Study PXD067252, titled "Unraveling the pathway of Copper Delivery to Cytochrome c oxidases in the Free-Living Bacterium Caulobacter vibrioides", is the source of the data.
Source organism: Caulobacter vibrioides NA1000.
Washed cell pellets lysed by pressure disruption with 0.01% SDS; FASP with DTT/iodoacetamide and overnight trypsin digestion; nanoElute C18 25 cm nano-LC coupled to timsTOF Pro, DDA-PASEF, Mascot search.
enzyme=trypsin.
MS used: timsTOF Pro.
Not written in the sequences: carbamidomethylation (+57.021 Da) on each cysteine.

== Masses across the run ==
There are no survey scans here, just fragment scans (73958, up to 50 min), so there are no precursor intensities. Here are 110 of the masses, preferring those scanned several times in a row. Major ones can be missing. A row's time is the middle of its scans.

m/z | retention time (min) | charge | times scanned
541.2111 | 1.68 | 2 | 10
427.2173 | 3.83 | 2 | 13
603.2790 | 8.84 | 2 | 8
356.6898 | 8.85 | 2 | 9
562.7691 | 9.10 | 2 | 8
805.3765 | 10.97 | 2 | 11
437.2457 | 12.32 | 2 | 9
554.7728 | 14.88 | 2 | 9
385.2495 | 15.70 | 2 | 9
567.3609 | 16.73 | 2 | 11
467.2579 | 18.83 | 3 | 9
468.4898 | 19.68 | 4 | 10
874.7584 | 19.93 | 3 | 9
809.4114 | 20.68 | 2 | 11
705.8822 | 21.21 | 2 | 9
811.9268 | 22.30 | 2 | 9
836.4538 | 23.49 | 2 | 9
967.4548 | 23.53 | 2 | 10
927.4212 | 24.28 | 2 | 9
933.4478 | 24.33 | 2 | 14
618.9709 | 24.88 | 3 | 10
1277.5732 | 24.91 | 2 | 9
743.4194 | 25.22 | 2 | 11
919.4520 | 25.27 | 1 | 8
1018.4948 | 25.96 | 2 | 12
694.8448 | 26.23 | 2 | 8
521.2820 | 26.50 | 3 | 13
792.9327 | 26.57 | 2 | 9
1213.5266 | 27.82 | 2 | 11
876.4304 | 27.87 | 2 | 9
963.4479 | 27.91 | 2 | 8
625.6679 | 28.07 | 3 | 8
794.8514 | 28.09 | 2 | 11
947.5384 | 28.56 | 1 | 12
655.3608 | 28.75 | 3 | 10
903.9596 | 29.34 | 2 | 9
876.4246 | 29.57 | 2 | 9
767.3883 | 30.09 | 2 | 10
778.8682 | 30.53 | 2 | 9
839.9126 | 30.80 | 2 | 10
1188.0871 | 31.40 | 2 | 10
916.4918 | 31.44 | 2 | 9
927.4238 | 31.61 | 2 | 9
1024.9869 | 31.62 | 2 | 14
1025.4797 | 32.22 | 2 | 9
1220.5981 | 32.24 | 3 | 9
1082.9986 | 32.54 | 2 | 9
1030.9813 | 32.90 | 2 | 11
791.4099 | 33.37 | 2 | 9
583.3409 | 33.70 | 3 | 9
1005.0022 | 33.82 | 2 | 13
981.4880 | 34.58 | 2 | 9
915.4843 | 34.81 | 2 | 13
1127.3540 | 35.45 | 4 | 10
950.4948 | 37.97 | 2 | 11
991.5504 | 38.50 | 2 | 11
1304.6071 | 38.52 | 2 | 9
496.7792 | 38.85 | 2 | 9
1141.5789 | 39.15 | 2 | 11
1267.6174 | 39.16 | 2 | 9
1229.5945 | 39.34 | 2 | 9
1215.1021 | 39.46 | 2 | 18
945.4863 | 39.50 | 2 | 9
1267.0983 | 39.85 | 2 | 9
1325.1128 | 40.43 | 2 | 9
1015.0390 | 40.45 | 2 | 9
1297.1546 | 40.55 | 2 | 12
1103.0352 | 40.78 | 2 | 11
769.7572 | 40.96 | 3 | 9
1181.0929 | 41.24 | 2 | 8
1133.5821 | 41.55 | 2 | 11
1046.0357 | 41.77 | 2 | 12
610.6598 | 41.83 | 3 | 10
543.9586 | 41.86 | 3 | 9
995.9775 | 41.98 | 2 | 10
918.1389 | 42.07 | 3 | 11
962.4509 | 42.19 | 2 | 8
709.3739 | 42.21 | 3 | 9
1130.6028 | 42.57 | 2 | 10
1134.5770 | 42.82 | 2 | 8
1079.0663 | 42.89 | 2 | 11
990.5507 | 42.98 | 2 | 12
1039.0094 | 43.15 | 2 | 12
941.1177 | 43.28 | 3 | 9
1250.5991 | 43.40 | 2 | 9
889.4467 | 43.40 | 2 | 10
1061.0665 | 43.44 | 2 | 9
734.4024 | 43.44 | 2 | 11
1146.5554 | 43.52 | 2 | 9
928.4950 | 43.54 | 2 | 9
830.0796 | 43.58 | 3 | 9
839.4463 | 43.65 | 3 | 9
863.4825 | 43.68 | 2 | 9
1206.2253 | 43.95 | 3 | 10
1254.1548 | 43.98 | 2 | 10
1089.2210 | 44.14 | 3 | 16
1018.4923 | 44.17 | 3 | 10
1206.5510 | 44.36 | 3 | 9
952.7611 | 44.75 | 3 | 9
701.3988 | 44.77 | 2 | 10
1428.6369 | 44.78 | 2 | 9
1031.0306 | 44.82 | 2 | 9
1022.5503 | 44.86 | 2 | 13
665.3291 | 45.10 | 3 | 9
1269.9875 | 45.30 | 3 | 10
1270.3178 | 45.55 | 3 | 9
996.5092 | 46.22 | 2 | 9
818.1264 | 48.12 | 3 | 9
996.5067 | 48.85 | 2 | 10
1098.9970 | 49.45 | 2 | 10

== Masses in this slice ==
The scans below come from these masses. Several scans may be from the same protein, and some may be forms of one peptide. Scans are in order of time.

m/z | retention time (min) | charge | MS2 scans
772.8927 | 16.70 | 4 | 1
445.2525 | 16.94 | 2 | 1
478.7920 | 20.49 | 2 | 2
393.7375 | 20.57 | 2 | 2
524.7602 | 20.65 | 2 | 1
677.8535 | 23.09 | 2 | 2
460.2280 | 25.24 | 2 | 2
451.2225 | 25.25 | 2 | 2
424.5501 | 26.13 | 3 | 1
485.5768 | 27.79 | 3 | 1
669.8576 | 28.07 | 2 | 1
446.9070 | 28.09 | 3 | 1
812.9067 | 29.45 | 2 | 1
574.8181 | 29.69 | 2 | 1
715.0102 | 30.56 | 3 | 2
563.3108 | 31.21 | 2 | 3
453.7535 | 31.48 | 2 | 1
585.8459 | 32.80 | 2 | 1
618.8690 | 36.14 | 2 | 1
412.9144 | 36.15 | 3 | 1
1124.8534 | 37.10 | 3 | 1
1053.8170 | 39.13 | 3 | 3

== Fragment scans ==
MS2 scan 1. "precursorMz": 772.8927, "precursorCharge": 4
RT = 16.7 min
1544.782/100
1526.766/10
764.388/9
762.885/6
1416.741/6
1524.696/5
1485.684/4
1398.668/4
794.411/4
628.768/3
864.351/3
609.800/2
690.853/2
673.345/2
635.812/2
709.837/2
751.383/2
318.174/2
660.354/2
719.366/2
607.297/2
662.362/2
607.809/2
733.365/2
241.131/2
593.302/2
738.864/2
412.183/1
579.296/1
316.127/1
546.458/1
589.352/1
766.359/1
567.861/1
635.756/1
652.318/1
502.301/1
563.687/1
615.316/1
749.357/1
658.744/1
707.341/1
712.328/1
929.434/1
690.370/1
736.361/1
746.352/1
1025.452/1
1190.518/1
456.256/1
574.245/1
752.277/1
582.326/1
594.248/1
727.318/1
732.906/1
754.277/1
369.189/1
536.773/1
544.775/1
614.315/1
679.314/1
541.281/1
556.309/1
Peak labels: no ion series assigned
Best hit: no reliable match

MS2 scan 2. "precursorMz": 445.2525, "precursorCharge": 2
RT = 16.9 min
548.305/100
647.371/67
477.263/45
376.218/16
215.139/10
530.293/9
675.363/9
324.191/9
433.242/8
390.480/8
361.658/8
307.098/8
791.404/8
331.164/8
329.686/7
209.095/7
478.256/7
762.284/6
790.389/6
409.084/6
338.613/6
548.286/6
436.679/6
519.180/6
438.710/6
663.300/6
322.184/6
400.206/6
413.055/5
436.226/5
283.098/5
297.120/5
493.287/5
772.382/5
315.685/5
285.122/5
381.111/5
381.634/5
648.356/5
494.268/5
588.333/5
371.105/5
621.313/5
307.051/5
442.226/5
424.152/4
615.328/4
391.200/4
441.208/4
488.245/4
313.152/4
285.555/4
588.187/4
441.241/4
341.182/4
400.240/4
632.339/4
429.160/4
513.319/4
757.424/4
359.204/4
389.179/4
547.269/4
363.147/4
Peak labels: 376.218 y4; 477.263 y5; 548.305 y6; 647.371 y7; 324.191 y7 2+; 615.328 b6; 530.293 y6-H2O; 215.139 a2
Best hit: EIVATTGAK (high)
Protein: Polyribonucleotide nucleotidyltransferase (pnp, B8GWZ0)

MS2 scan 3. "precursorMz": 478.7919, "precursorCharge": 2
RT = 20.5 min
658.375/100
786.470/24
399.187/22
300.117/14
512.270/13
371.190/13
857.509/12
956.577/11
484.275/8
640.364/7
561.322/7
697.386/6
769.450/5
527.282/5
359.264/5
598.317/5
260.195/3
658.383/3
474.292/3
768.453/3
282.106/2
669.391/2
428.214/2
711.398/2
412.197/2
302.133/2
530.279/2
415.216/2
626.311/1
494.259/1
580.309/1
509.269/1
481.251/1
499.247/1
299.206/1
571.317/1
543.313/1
Peak labels: 260.195 y2; 359.264 y3; 474.292 y4; 561.322 y5; 658.375 y6; 786.470 y7; 857.509 y8; 299.206 b3; 598.317 b6; 697.386 b7; 543.313 y5-H2O; 640.364 y6-H2O; 768.453 y7-H2O; 769.450 y7-NH3; 580.309 b6-H2O; 669.391 a7; 956.577 parent; 282.106 int. PSD-H2O; 300.117 int. PSD; 302.133 int. SDV; 399.187 int. PSDV; 415.216 int. SDVL; 428.214 int. KPSD; 512.270 int. PSDVL
Best hit: VAKPSDVLK (high)
Protein: Polyribonucleotide nucleotidyltransferase (pnp, B8GWZ0)

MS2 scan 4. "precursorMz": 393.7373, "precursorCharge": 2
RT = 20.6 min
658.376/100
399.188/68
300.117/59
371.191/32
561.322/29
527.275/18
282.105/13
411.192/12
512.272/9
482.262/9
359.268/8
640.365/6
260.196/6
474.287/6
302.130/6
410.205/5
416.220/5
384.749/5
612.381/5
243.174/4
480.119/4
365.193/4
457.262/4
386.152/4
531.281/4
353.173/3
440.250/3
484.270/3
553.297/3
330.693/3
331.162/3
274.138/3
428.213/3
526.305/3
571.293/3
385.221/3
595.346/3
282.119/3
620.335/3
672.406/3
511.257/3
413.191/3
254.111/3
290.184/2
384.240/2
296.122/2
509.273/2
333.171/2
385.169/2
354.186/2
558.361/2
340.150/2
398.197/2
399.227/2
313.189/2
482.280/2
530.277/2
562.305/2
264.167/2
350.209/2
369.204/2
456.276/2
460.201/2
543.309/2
Against scan 3, the neutral mass is about 170.11 Da lighter. The peaks in common include that scan's y2, y3, y4, y5 and y6. Moved by the same mass: that scan's b6 to 428.213 (b4 here), b7 to 527.275 (b5 here).
Peak labels: 260.196 y2; 359.268 y3; 474.287 y4; 561.322 y5; 658.376 y6; 313.189 b3; 428.213 b4; 527.275 b5; 640.365 b6; 243.174 y2-NH3; 456.276 y4-H2O; 457.262 y4-NH3; 543.309 y5-H2O; 410.205 b4-H2O; 411.192 b4-NH3; 509.273 b5-H2O; 385.221 parent-NH3 2+; 300.117 int. PSD; 399.188 int. PSDV; 512.272 int. PSDVL
Best hit: KPSDVLK (high)
Protein: Polyribonucleotide nucleotidyltransferase (pnp, B8GWZ0)

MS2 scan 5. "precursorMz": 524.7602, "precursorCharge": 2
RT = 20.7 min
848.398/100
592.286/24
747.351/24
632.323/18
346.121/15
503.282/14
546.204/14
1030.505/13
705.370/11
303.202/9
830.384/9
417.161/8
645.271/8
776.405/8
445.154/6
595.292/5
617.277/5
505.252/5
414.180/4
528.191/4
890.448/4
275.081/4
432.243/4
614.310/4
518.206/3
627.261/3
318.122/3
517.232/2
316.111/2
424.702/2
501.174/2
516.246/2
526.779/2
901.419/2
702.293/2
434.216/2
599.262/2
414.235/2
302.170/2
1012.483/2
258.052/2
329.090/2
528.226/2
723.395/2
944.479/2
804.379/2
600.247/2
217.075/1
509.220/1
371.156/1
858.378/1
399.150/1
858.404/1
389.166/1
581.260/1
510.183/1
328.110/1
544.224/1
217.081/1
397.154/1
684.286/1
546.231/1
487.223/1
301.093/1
Peak labels: 303.202 y3; 432.243 y4; 503.282 y5; 632.323 y6; 747.351 y7; 848.398 y8; 424.702 y8 2+; 302.170 b3; 617.277 b6; 414.235 y4-H2O; 614.310 y6-H2O; 830.384 y8-H2O; 528.226 b5-H2O; 599.262 b6-H2O; 516.246 parent-NH3 2+; 217.081 int. TD; 316.111 int. DEA; 328.110 int. TDE-H2O; 346.121 int. TDE; 417.161 int. TDEA; 445.154 int. DEAE
Best hit: SITDEAEVGK (high)
Protein: Polyribonucleotide nucleotidyltransferase (pnp, B8GWZ0)
Probable second peptide in the scan: CNAISAGAMR [z=2] - 275.081 b2; 434.216 y4; 505.252 y5; 546.231 b5; 592.286 y6; 705.370 y7; 776.405 y8; 890.448 y9

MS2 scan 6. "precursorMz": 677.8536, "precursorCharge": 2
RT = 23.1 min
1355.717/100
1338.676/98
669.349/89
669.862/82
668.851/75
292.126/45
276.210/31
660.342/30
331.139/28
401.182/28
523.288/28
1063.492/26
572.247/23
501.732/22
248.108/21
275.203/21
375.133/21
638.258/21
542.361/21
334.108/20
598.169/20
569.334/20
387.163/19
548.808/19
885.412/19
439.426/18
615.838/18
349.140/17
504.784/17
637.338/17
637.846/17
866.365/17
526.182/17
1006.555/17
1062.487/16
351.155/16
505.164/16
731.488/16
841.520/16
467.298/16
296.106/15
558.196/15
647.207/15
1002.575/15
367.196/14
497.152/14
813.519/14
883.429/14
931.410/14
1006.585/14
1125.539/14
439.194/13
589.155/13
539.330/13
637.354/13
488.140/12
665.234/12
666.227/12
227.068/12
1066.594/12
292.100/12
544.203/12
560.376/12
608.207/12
Peak labels: 275.203 y2; 560.376 y5; 1006.555 y9; 292.126 b2; 866.365 b8; 542.361 y5-H2O; 813.519 y8-CH4SO; 523.288 y10-H2O 2+; 331.139 b3-H2O; 608.207 b5-NH3; 665.234 b6-NH3; 1062.487 b10-H2O; 1063.492 b10-NH3; 668.851 parent-H2O 2+; 669.349 parent-NH3 2+
Best hit: QYGEM[+15.9949]GLATLKK (fairly high)
Protein: Myo-inositol catabolism protein IolE (iolE, A0A0H3C7Q5)

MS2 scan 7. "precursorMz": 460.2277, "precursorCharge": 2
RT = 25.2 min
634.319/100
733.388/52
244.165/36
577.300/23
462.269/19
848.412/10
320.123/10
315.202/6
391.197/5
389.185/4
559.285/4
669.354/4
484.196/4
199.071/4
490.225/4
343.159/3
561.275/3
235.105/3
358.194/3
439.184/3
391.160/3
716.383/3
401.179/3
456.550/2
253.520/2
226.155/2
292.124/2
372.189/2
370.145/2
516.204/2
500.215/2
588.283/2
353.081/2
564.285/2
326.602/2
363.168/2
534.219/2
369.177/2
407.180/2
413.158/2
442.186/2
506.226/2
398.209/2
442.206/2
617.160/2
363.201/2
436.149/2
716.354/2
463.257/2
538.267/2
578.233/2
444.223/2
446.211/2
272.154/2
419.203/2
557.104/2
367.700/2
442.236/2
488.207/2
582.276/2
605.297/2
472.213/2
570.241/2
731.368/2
Peak labels: 244.165 y2; 315.202 y3; 462.269 y4; 577.300 y5; 634.319 y6; 733.388 y7; 848.412 y8; 343.159 b4; 226.155 y2-H2O; 559.285 y5-H2O; 716.354 y7-NH3; 358.194 y7-H2O 2+; 320.123 int. GDF; 391.160 int. GDFA
Best hit: ADVGDFAPK (high)
Protein: Polyribonucleotide nucleotidyltransferase (pnp, B8GWZ0)

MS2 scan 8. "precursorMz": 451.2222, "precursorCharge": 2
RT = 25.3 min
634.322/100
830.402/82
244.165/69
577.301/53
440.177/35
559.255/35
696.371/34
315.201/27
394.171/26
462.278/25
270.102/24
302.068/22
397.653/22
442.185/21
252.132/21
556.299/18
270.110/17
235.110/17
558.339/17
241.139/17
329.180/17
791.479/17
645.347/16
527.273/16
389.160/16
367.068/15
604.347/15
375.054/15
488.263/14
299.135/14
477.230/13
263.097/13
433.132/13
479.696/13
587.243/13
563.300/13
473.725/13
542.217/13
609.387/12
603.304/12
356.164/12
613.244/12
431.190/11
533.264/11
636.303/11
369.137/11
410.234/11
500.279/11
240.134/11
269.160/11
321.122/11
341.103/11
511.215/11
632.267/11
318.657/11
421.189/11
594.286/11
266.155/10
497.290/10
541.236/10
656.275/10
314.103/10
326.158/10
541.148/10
Compared with scan 7, the neutral mass is about 18.01 Da lighter. Shared peaks include scan 7's y2, y3, y4, y5 and y6. Moved by the same mass: that scan's y8 to 830.402.
Peak labels: 244.165 y2; 315.201 y3; 462.278 y4; 577.301 y5; 634.322 y6; 830.402 y8; 440.177 b5; 587.243 b6; 240.134 a3; 369.137 int. D[-18.0106]VGD; 431.190 int. DFAP
Best hit: AD[-18.0106]VGDFAPK (fairly high)
Protein: Polyribonucleotide nucleotidyltransferase (pnp, B8GWZ0)

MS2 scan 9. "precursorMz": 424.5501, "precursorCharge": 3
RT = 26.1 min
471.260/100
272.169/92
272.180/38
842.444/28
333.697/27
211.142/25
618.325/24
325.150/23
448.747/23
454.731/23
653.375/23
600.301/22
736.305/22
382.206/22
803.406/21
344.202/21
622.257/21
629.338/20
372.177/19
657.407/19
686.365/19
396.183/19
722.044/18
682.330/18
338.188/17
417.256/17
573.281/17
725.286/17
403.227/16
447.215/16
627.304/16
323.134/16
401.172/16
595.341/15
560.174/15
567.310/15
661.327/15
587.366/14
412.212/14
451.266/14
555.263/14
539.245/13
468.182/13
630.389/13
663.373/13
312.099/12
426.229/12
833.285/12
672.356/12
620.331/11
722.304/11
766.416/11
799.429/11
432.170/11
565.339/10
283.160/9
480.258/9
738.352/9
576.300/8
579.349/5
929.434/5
Peak labels: 272.169 y2; 573.281 y4; 672.356 y5; 471.260 b5; 600.301 b6; 555.263 y4-H2O
Best hit: ADGKVEVWDPR (fairly high)
Protein: Stalk cross-band protein StpC (stpC, A0A0H3CAU4)

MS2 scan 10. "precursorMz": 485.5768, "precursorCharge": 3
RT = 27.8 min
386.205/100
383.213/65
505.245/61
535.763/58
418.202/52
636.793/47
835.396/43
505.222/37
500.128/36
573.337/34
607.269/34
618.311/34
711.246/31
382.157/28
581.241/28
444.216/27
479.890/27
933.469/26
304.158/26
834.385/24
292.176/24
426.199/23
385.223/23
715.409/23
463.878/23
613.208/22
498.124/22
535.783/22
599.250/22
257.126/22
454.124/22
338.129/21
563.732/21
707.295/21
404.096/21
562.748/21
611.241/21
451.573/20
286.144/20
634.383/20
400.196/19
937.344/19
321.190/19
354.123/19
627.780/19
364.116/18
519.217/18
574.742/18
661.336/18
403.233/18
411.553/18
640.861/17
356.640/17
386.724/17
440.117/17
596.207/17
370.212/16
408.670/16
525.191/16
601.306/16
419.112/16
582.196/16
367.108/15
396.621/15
Peak labels: 304.158 y2; 418.202 y3; 505.245 y4; 618.311 y5; 834.385 y7; 933.469 y8; 535.763 y9 2+; 286.144 b3; 400.196 y3-H2O; 661.336 y12-H2O 2+
Best hit: DGLVHVSQ[+0.9840]ISNER (fairly high)
Protein: Polyribonucleotide nucleotidyltransferase (pnp, B8GWZ0)

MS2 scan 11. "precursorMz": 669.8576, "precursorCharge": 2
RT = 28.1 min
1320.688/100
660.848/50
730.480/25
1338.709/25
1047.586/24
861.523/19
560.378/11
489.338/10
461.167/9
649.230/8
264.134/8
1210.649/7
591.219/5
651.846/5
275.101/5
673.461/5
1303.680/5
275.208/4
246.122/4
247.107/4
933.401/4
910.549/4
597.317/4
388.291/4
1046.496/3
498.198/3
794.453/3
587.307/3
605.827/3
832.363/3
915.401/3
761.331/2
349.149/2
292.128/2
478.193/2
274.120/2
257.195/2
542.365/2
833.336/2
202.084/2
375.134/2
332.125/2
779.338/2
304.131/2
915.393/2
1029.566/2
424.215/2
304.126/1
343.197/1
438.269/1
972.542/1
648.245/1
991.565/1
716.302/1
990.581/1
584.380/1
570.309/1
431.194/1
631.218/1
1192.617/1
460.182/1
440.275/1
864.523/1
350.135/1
Compared with scan 6, the neutral mass is about 15.99 Da lighter. Shared peaks include that scan's b2, y2 and y5.
Peak labels: 275.208 y2; 388.291 y3; 489.338 y4; 560.378 y5; 673.461 y6; 730.480 y7; 861.523 y8; 1047.586 y10; 1210.649 y11; 605.827 y11 2+; 292.128 b2; 349.149 b3; 478.193 b4; 779.338 b7; 257.195 y2-H2O; 542.365 y5-H2O; 972.542 y9-H2O; 1029.566 y10-H2O; 597.317 y11-NH3 2+; 274.120 b2-H2O; 275.101 b2-NH3; 332.125 b3-NH3; 460.182 b4-H2O; 461.167 b4-NH3; 591.219 b5-H2O; 648.245 b6-H2O; 649.230 b6-NH3; 761.331 b7-H2O; 832.363 b8-H2O; 933.401 b9-H2O; 1046.496 b10-H2O; 264.134 a2; 660.848 parent-H2O 2+; 1338.709 parent; 343.197 int. GLAT; 350.135 int. YGE; 375.134 int. GEMG; 431.194 int. EMGL
Best hit: QYGEMGLATLKK (high)
Protein: Myo-inositol catabolism protein IolE (iolE, A0A0H3C7Q5)

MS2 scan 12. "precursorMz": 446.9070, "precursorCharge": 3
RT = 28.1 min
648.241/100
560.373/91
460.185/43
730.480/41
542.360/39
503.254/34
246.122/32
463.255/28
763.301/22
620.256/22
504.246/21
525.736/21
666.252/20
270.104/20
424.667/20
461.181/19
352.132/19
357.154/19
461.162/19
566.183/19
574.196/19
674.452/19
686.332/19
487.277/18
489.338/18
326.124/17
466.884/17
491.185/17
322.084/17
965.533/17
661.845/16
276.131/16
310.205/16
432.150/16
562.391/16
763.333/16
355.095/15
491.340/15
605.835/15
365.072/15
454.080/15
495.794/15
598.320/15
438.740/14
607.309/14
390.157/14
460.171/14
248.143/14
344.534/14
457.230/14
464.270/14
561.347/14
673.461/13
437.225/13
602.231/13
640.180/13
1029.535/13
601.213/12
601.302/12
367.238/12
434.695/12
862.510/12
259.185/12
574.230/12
The same neutral mass as scan 11, at another charge and at about the same time. Shared peaks include that scan's y4, y5, y6, y7 and y11 2+.
Peak labels: 489.338 y4; 560.373 y5; 673.461 y6; 730.480 y7; 495.794 y9 2+; 605.835 y11 2+; 666.252 b6; 542.360 y5-H2O; 487.277 y9-NH3 2+; 460.185 b4-H2O; 461.162 b4-NH3; 648.241 b6-H2O
Best hit: QYGEMGLATLKK (high)
Protein: Myo-inositol catabolism protein IolE (iolE, A0A0H3C7Q5)

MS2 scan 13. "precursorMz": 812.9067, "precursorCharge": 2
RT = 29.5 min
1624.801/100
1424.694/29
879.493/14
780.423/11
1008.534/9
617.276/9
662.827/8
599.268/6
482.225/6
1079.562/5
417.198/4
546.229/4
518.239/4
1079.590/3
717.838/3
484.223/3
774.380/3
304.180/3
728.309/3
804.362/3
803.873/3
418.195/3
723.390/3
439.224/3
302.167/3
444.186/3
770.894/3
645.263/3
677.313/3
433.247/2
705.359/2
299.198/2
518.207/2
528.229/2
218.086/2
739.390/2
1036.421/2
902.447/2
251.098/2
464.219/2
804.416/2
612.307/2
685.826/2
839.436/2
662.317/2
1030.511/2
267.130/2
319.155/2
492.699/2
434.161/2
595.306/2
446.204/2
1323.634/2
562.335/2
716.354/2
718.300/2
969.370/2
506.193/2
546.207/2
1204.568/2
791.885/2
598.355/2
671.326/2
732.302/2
Compared with scan 5, this peptide measures about 576.29 Da heavier. Recurring here: that scan's b3 and b6. Moved by the same mass: that scan's y3 to 879.493 (y8 here), y4 to 1008.534 (y9 here), y5 to 1079.562 (y10 here), y7 to 1323.634 (y12 here), y8 to 1424.694 (y13 here).
Peak labels: 319.155 y3; 482.225 y4; 595.306 y5; 723.390 y6; 780.423 y7; 879.493 y8; 1008.534 y9; 1079.562 y10; 1323.634 y12; 662.317 y12 2+; 1424.694 y13; 302.167 b3; 417.198 b4; 617.276 b6; 1030.511 b10; 464.219 y4-H2O; 528.229 b5-H2O; 599.268 b6-H2O; 728.309 b7-H2O; 1624.801 parent
Best hit: SITDEAEVGKIYDGK (high)
Protein: Polyribonucleotide nucleotidyltransferase (pnp, B8GWZ0)

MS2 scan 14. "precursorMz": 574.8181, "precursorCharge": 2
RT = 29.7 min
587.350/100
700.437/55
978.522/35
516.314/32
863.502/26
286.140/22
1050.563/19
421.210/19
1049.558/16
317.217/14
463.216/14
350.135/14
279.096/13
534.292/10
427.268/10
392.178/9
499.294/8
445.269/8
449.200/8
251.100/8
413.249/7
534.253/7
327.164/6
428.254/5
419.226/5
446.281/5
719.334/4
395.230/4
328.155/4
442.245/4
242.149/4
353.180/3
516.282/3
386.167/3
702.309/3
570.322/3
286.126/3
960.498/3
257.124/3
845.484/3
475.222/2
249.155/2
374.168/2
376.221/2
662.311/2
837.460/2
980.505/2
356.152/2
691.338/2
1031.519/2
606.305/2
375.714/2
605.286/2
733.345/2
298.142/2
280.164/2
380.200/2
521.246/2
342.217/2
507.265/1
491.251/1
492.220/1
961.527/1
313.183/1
Peak labels: 317.217 y3; 445.269 y4; 516.314 y5; 587.350 y6; 700.437 y7; 863.502 y8; 978.522 y9; 1049.558 y10; 286.140 b3; 449.200 b4; 427.268 y4-H2O; 428.254 y4-NH3; 499.294 y5-NH3; 570.322 y6-NH3; 960.498 y9-H2O; 516.282 y10-H2O 2+; 421.210 a4; 251.100 int. DY-CO; 257.124 int. AQG; 279.096 int. DY; 350.135 int. ADY; 392.178 int. DYI; 419.226 int. YIAA; 463.216 int. ADYI; 1050.563 y10 isotope
Best hit: VADYIAAQGLK (high)
Protein: Myo-inositol catabolism protein IolE (iolE, A0A0H3C7Q5)

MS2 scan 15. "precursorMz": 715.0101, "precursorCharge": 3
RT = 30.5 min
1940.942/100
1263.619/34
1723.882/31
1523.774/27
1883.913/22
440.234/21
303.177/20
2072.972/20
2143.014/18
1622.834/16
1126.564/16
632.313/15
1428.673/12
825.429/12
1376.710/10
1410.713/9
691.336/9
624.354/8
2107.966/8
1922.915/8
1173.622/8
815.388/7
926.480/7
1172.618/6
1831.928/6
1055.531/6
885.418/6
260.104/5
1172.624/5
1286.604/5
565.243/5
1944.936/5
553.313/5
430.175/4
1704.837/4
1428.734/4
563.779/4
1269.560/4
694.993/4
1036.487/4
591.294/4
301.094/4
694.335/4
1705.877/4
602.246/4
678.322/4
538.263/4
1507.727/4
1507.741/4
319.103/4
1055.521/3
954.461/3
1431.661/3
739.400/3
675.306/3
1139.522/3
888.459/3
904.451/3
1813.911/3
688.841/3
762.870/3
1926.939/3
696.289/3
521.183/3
Peak labels: 303.177 y3; 440.234 y4; 553.313 y5; 624.354 y6; 825.429 y8; 926.480 y9; 1055.521 y10; 1126.564 y11; 563.779 y11 2+; 1263.619 y12; 632.313 y12 2+; 1376.710 y13; 1523.774 y14; 1622.834 y15; 1723.882 y16; 1883.913 y17; 1940.942 y18; 1036.487 y19 2+; 260.104 b3; 521.183 b5; 1705.877 y16-H2O; 1922.915 y18-H2O; 602.246 b6-H2O; 2143.014 parent
Best hit: AMGCTVFIHAETSNAIHGAR (high)
Protein: Myo-inositol catabolism protein IolE (iolE, A0A0H3C7Q5)

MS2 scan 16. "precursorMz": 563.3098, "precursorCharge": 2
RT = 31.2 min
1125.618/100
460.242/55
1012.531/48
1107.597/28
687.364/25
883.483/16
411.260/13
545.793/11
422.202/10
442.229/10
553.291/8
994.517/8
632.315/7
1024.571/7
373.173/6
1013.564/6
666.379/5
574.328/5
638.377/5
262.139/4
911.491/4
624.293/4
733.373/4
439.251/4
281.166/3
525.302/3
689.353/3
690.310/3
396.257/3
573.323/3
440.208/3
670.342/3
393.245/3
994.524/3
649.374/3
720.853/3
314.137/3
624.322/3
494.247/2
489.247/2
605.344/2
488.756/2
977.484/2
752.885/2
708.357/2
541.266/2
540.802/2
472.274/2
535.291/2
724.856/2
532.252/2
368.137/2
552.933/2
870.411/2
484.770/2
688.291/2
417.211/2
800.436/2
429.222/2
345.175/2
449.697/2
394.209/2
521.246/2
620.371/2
Peak labels: 262.139 y2; 460.242 y4; 573.323 y5; 687.364 y6; 800.436 y7; 883.483 y8; 1012.531 y9; 439.251 b4; 553.291 b5; 666.379 b6; 345.175 y3-H2O; 442.229 y4-H2O; 670.342 y6-NH3; 994.517 y9-H2O; 535.291 b5-H2O; 411.260 a4; 525.302 a5; 440.208 int. ET[-18.0106]IN
Best hit: IET[-18.0106]INIPTDK (fairly high)
Protein: Polyribonucleotide nucleotidyltransferase (pnp, B8GWZ0)

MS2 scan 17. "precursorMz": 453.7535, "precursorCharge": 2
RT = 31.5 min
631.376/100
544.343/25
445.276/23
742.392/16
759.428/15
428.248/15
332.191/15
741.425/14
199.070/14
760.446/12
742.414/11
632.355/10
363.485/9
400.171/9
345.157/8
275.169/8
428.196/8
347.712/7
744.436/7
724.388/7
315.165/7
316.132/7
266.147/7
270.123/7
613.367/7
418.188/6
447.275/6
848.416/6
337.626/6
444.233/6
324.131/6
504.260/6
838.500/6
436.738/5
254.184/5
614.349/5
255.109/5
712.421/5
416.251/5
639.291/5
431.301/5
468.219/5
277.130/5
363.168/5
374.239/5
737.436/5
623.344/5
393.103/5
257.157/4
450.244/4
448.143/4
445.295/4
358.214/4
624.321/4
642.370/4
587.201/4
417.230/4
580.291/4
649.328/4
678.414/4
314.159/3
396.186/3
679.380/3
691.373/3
Peak labels: 275.169 y2; 332.191 y3; 445.276 y4; 544.343 y5; 631.376 y6; 759.428 y7; 363.168 b3; 315.165 y3-NH3; 428.248 y4-NH3; 613.367 y6-H2O; 614.349 y6-NH3; 741.425 y7-H2O; 742.414 y7-NH3; 345.157 b3-H2O; 742.392 b7-H2O
Best hit: FQSVIGQK (high)
Protein: Myo-inositol catabolism protein IolE (iolE, A0A0H3C7Q5)

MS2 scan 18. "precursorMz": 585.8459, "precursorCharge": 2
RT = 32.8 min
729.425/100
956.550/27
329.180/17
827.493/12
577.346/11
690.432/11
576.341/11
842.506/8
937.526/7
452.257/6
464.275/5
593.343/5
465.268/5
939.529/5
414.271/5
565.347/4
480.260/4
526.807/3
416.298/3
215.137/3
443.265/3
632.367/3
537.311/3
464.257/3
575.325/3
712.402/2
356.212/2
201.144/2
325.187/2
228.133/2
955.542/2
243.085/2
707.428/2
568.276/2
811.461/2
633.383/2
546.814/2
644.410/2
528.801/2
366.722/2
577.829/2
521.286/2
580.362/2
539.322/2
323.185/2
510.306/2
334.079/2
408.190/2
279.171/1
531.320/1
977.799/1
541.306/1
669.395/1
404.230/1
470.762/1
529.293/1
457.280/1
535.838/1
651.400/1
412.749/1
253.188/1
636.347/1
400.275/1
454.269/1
Peak labels: 416.298 y3; 531.320 y4; 632.367 y5; 729.425 y6; 842.506 y7; 956.550 y8; 215.137 b2; 329.180 b3; 539.322 b5; 712.402 y6-NH3; 356.212 y6-H2O 2+; 412.749 y7-H2O 2+; 939.529 y8-NH3; 526.807 y9-NH3 2+; 228.133 int. IN; 325.187 int. NIP
Best hit: TINIPTDKIR (high)
Protein: Polyribonucleotide nucleotidyltransferase (pnp, B8GWZ0)

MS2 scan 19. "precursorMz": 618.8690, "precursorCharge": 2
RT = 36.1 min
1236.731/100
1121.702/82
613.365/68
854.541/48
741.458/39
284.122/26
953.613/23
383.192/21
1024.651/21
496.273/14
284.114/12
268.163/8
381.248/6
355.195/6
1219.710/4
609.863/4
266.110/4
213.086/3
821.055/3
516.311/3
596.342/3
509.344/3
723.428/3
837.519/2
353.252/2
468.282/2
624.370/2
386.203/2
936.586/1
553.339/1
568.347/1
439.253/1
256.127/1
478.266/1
Peak labels: 516.311 y4; 613.365 y5; 741.458 y6; 854.541 y7; 953.613 y8; 1024.651 y9; 1121.702 y10; 213.086 b2; 284.122 b3; 383.192 b4; 496.273 b5; 624.370 b6; 386.203 y3-NH3; 596.342 y5-NH3; 837.519 y7-NH3; 936.586 y8-NH3; 266.110 b3-H2O; 478.266 b5-H2O; 256.127 a3; 355.195 a4; 468.282 a5; 609.863 parent-H2O 2+; 1236.731 parent; 268.163 int. PAV; 381.248 int. PAVL; 439.253 int. PLLD; 509.344 int. PAVLK
Best hit: DPAVLKPLLDR (high)
Protein: Myo-inositol catabolism protein IolE (iolE, A0A0H3C7Q5)

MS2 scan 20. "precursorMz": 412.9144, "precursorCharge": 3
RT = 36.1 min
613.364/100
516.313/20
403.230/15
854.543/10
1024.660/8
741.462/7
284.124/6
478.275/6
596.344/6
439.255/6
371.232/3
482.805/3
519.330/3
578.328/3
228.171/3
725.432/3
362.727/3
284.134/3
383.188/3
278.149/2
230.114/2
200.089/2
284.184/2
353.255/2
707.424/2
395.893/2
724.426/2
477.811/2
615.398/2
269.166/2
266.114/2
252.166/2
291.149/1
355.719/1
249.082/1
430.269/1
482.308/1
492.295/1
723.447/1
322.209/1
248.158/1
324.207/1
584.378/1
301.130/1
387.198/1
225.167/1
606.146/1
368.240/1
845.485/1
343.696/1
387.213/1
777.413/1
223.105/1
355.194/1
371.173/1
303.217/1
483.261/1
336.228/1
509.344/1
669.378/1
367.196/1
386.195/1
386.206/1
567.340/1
The same neutral mass as scan 19, in a different charge state and at about the same time. Recurring here: scan 19's b3, b4, y4, y5, y6, y7 and y9.
Peak labels: 403.230 y3; 516.313 y4; 613.364 y5; 741.462 y6; 371.232 y6 2+; 854.543 y7; 1024.660 y9; 284.124 b3; 383.188 b4; 386.206 y3-NH3; 596.344 y5-NH3; 723.447 y6-H2O; 724.426 y6-NH3; 362.727 y6-NH3 2+; 266.114 b3-H2O; 439.255 int. PLLD; 509.344 int. PAVLK
Best hit: DPAVLKPLLDR (high)
Protein: Myo-inositol catabolism protein IolE (iolE, A0A0H3C7Q5)

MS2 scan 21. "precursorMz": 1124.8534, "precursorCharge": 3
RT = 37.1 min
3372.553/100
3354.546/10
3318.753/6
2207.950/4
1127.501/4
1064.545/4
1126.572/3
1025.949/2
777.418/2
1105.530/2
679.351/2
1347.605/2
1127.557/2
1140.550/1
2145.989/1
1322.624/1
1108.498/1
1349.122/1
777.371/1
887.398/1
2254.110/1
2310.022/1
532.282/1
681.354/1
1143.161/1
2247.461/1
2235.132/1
Peak labels: 532.282 y5; 679.351 y6; 1064.545 y10; 777.371 b16 2+; 2207.950 b22; 1347.605 b27 2+; 1349.122 y27-NH3 2+; 3372.553 parent
Best hit: GREVCGAPTTGAAPDIMSYDSATGTQVFVNSGR (low)
Protein: Stalk cross-band protein StpC (stpC, A0A0H3CAU4), if the peptide is right

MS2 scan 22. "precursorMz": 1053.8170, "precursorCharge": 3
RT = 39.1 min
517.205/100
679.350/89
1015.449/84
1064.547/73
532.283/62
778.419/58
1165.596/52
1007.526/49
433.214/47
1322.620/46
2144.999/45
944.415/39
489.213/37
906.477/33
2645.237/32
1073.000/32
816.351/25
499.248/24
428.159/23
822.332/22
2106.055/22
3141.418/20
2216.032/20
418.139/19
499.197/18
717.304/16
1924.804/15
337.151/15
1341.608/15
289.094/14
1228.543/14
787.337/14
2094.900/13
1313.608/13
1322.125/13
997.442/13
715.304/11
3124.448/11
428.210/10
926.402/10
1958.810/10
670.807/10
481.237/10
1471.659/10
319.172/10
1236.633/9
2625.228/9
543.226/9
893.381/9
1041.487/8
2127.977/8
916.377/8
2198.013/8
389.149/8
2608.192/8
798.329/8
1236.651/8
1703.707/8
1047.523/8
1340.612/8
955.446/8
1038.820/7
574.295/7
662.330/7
Peak labels: 319.172 y3; 433.214 y4; 532.283 y5; 679.350 y6; 778.419 y7; 906.477 y8; 1007.526 y9; 1064.547 y10; 1165.596 y11; 1236.633 y12; 662.330 y13 2+; 2144.999 y20; 1073.000 y20 2+; 2216.032 y21; 1322.125 y26 2+; 389.149 b3; 517.205 b5; 715.304 b7; 816.351 b8; 944.415 b10; 1015.449 b11; 1340.612 b14; 1471.659 b15; 1047.523 y10-NH3; 574.295 y11-H2O 2+; 2127.977 y20-NH3; 2198.013 y21-H2O; 2625.228 y26-H2O; 1313.608 y26-NH3 2+; 428.159 b4-H2O; 499.197 b5-H2O; 926.402 b10-H2O; 997.442 b11-H2O; 489.213 a5; 289.094 int. CGA; 428.210 int. PTTGA; 499.248 int. PTTGAA
Best hit: EVCGAPTTGAAPDIMSYDSATGTQVFVNSGR (high)
Protein: Stalk cross-band protein StpC (stpC, A0A0H3CAU4)

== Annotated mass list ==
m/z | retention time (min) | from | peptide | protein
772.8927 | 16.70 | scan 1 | unassigned | -
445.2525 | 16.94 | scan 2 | EIVATTGAK | pnp
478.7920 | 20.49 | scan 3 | VAKPSDVLK | pnp
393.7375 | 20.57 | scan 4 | KPSDVLK | pnp
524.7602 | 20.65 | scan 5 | SITDEAEVGK | pnp
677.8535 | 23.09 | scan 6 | QYGEM[+15.9949]GLATLKK | iolE
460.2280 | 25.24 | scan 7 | ADVGDFAPK | pnp
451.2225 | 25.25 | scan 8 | AD[-18.0106]VGDFAPK | pnp
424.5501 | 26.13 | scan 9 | ADGKVEVWDPR | stpC
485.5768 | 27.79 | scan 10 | DGLVHVSQ[+0.9840]ISNER | pnp
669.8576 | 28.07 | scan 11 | QYGEMGLATLKK | iolE
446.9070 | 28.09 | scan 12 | QYGEMGLATLKK | iolE
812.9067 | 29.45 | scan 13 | SITDEAEVGKIYDGK | pnp
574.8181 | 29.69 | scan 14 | VADYIAAQGLK | iolE
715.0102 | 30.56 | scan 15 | AMGCTVFIHAETSNAIHGAR | iolE
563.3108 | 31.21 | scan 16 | IET[-18.0106]INIPTDK | pnp
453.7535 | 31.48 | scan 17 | FQSVIGQK | iolE
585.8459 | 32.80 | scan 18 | TINIPTDKIR | pnp
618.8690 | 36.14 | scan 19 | DPAVLKPLLDR | iolE
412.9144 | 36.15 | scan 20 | DPAVLKPLLDR | iolE
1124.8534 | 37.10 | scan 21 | GREVCGAPTTGAAPDIMSYDSATGTQVFVNSGR (uncertain) | stpC, if the peptide is right
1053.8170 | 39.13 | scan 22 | EVCGAPTTGAAPDIMSYDSATGTQVFVNSGR | stpC

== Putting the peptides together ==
- Scans 2, 3, 4, 5, 7, 8, 10, 13, 16 and 18: 9 peptides of Polyribonucleotide nucleotidyltransferase (pnp, B8GWZ0). These scans cover residues 548-568, 580-588, 616-630 and 648-669 of its 712 residues.
- Scans 6, 11, 12, 14, 15, 17, 19 and 20: 5 peptides of Myo-inositol catabolism protein IolE (iolE, A0A0H3C7Q5). These scans cover residues 50-60, 95-114, 139-149, 217-224 and 278-289 of its 299 residues.
- Scans 9 and 22: 2 peptides of Stalk cross-band protein StpC (stpC, A0A0H3CAU4). These scans cover residues 44-74 and 143-153 of its 212 residues. Scan 21 may belong here too.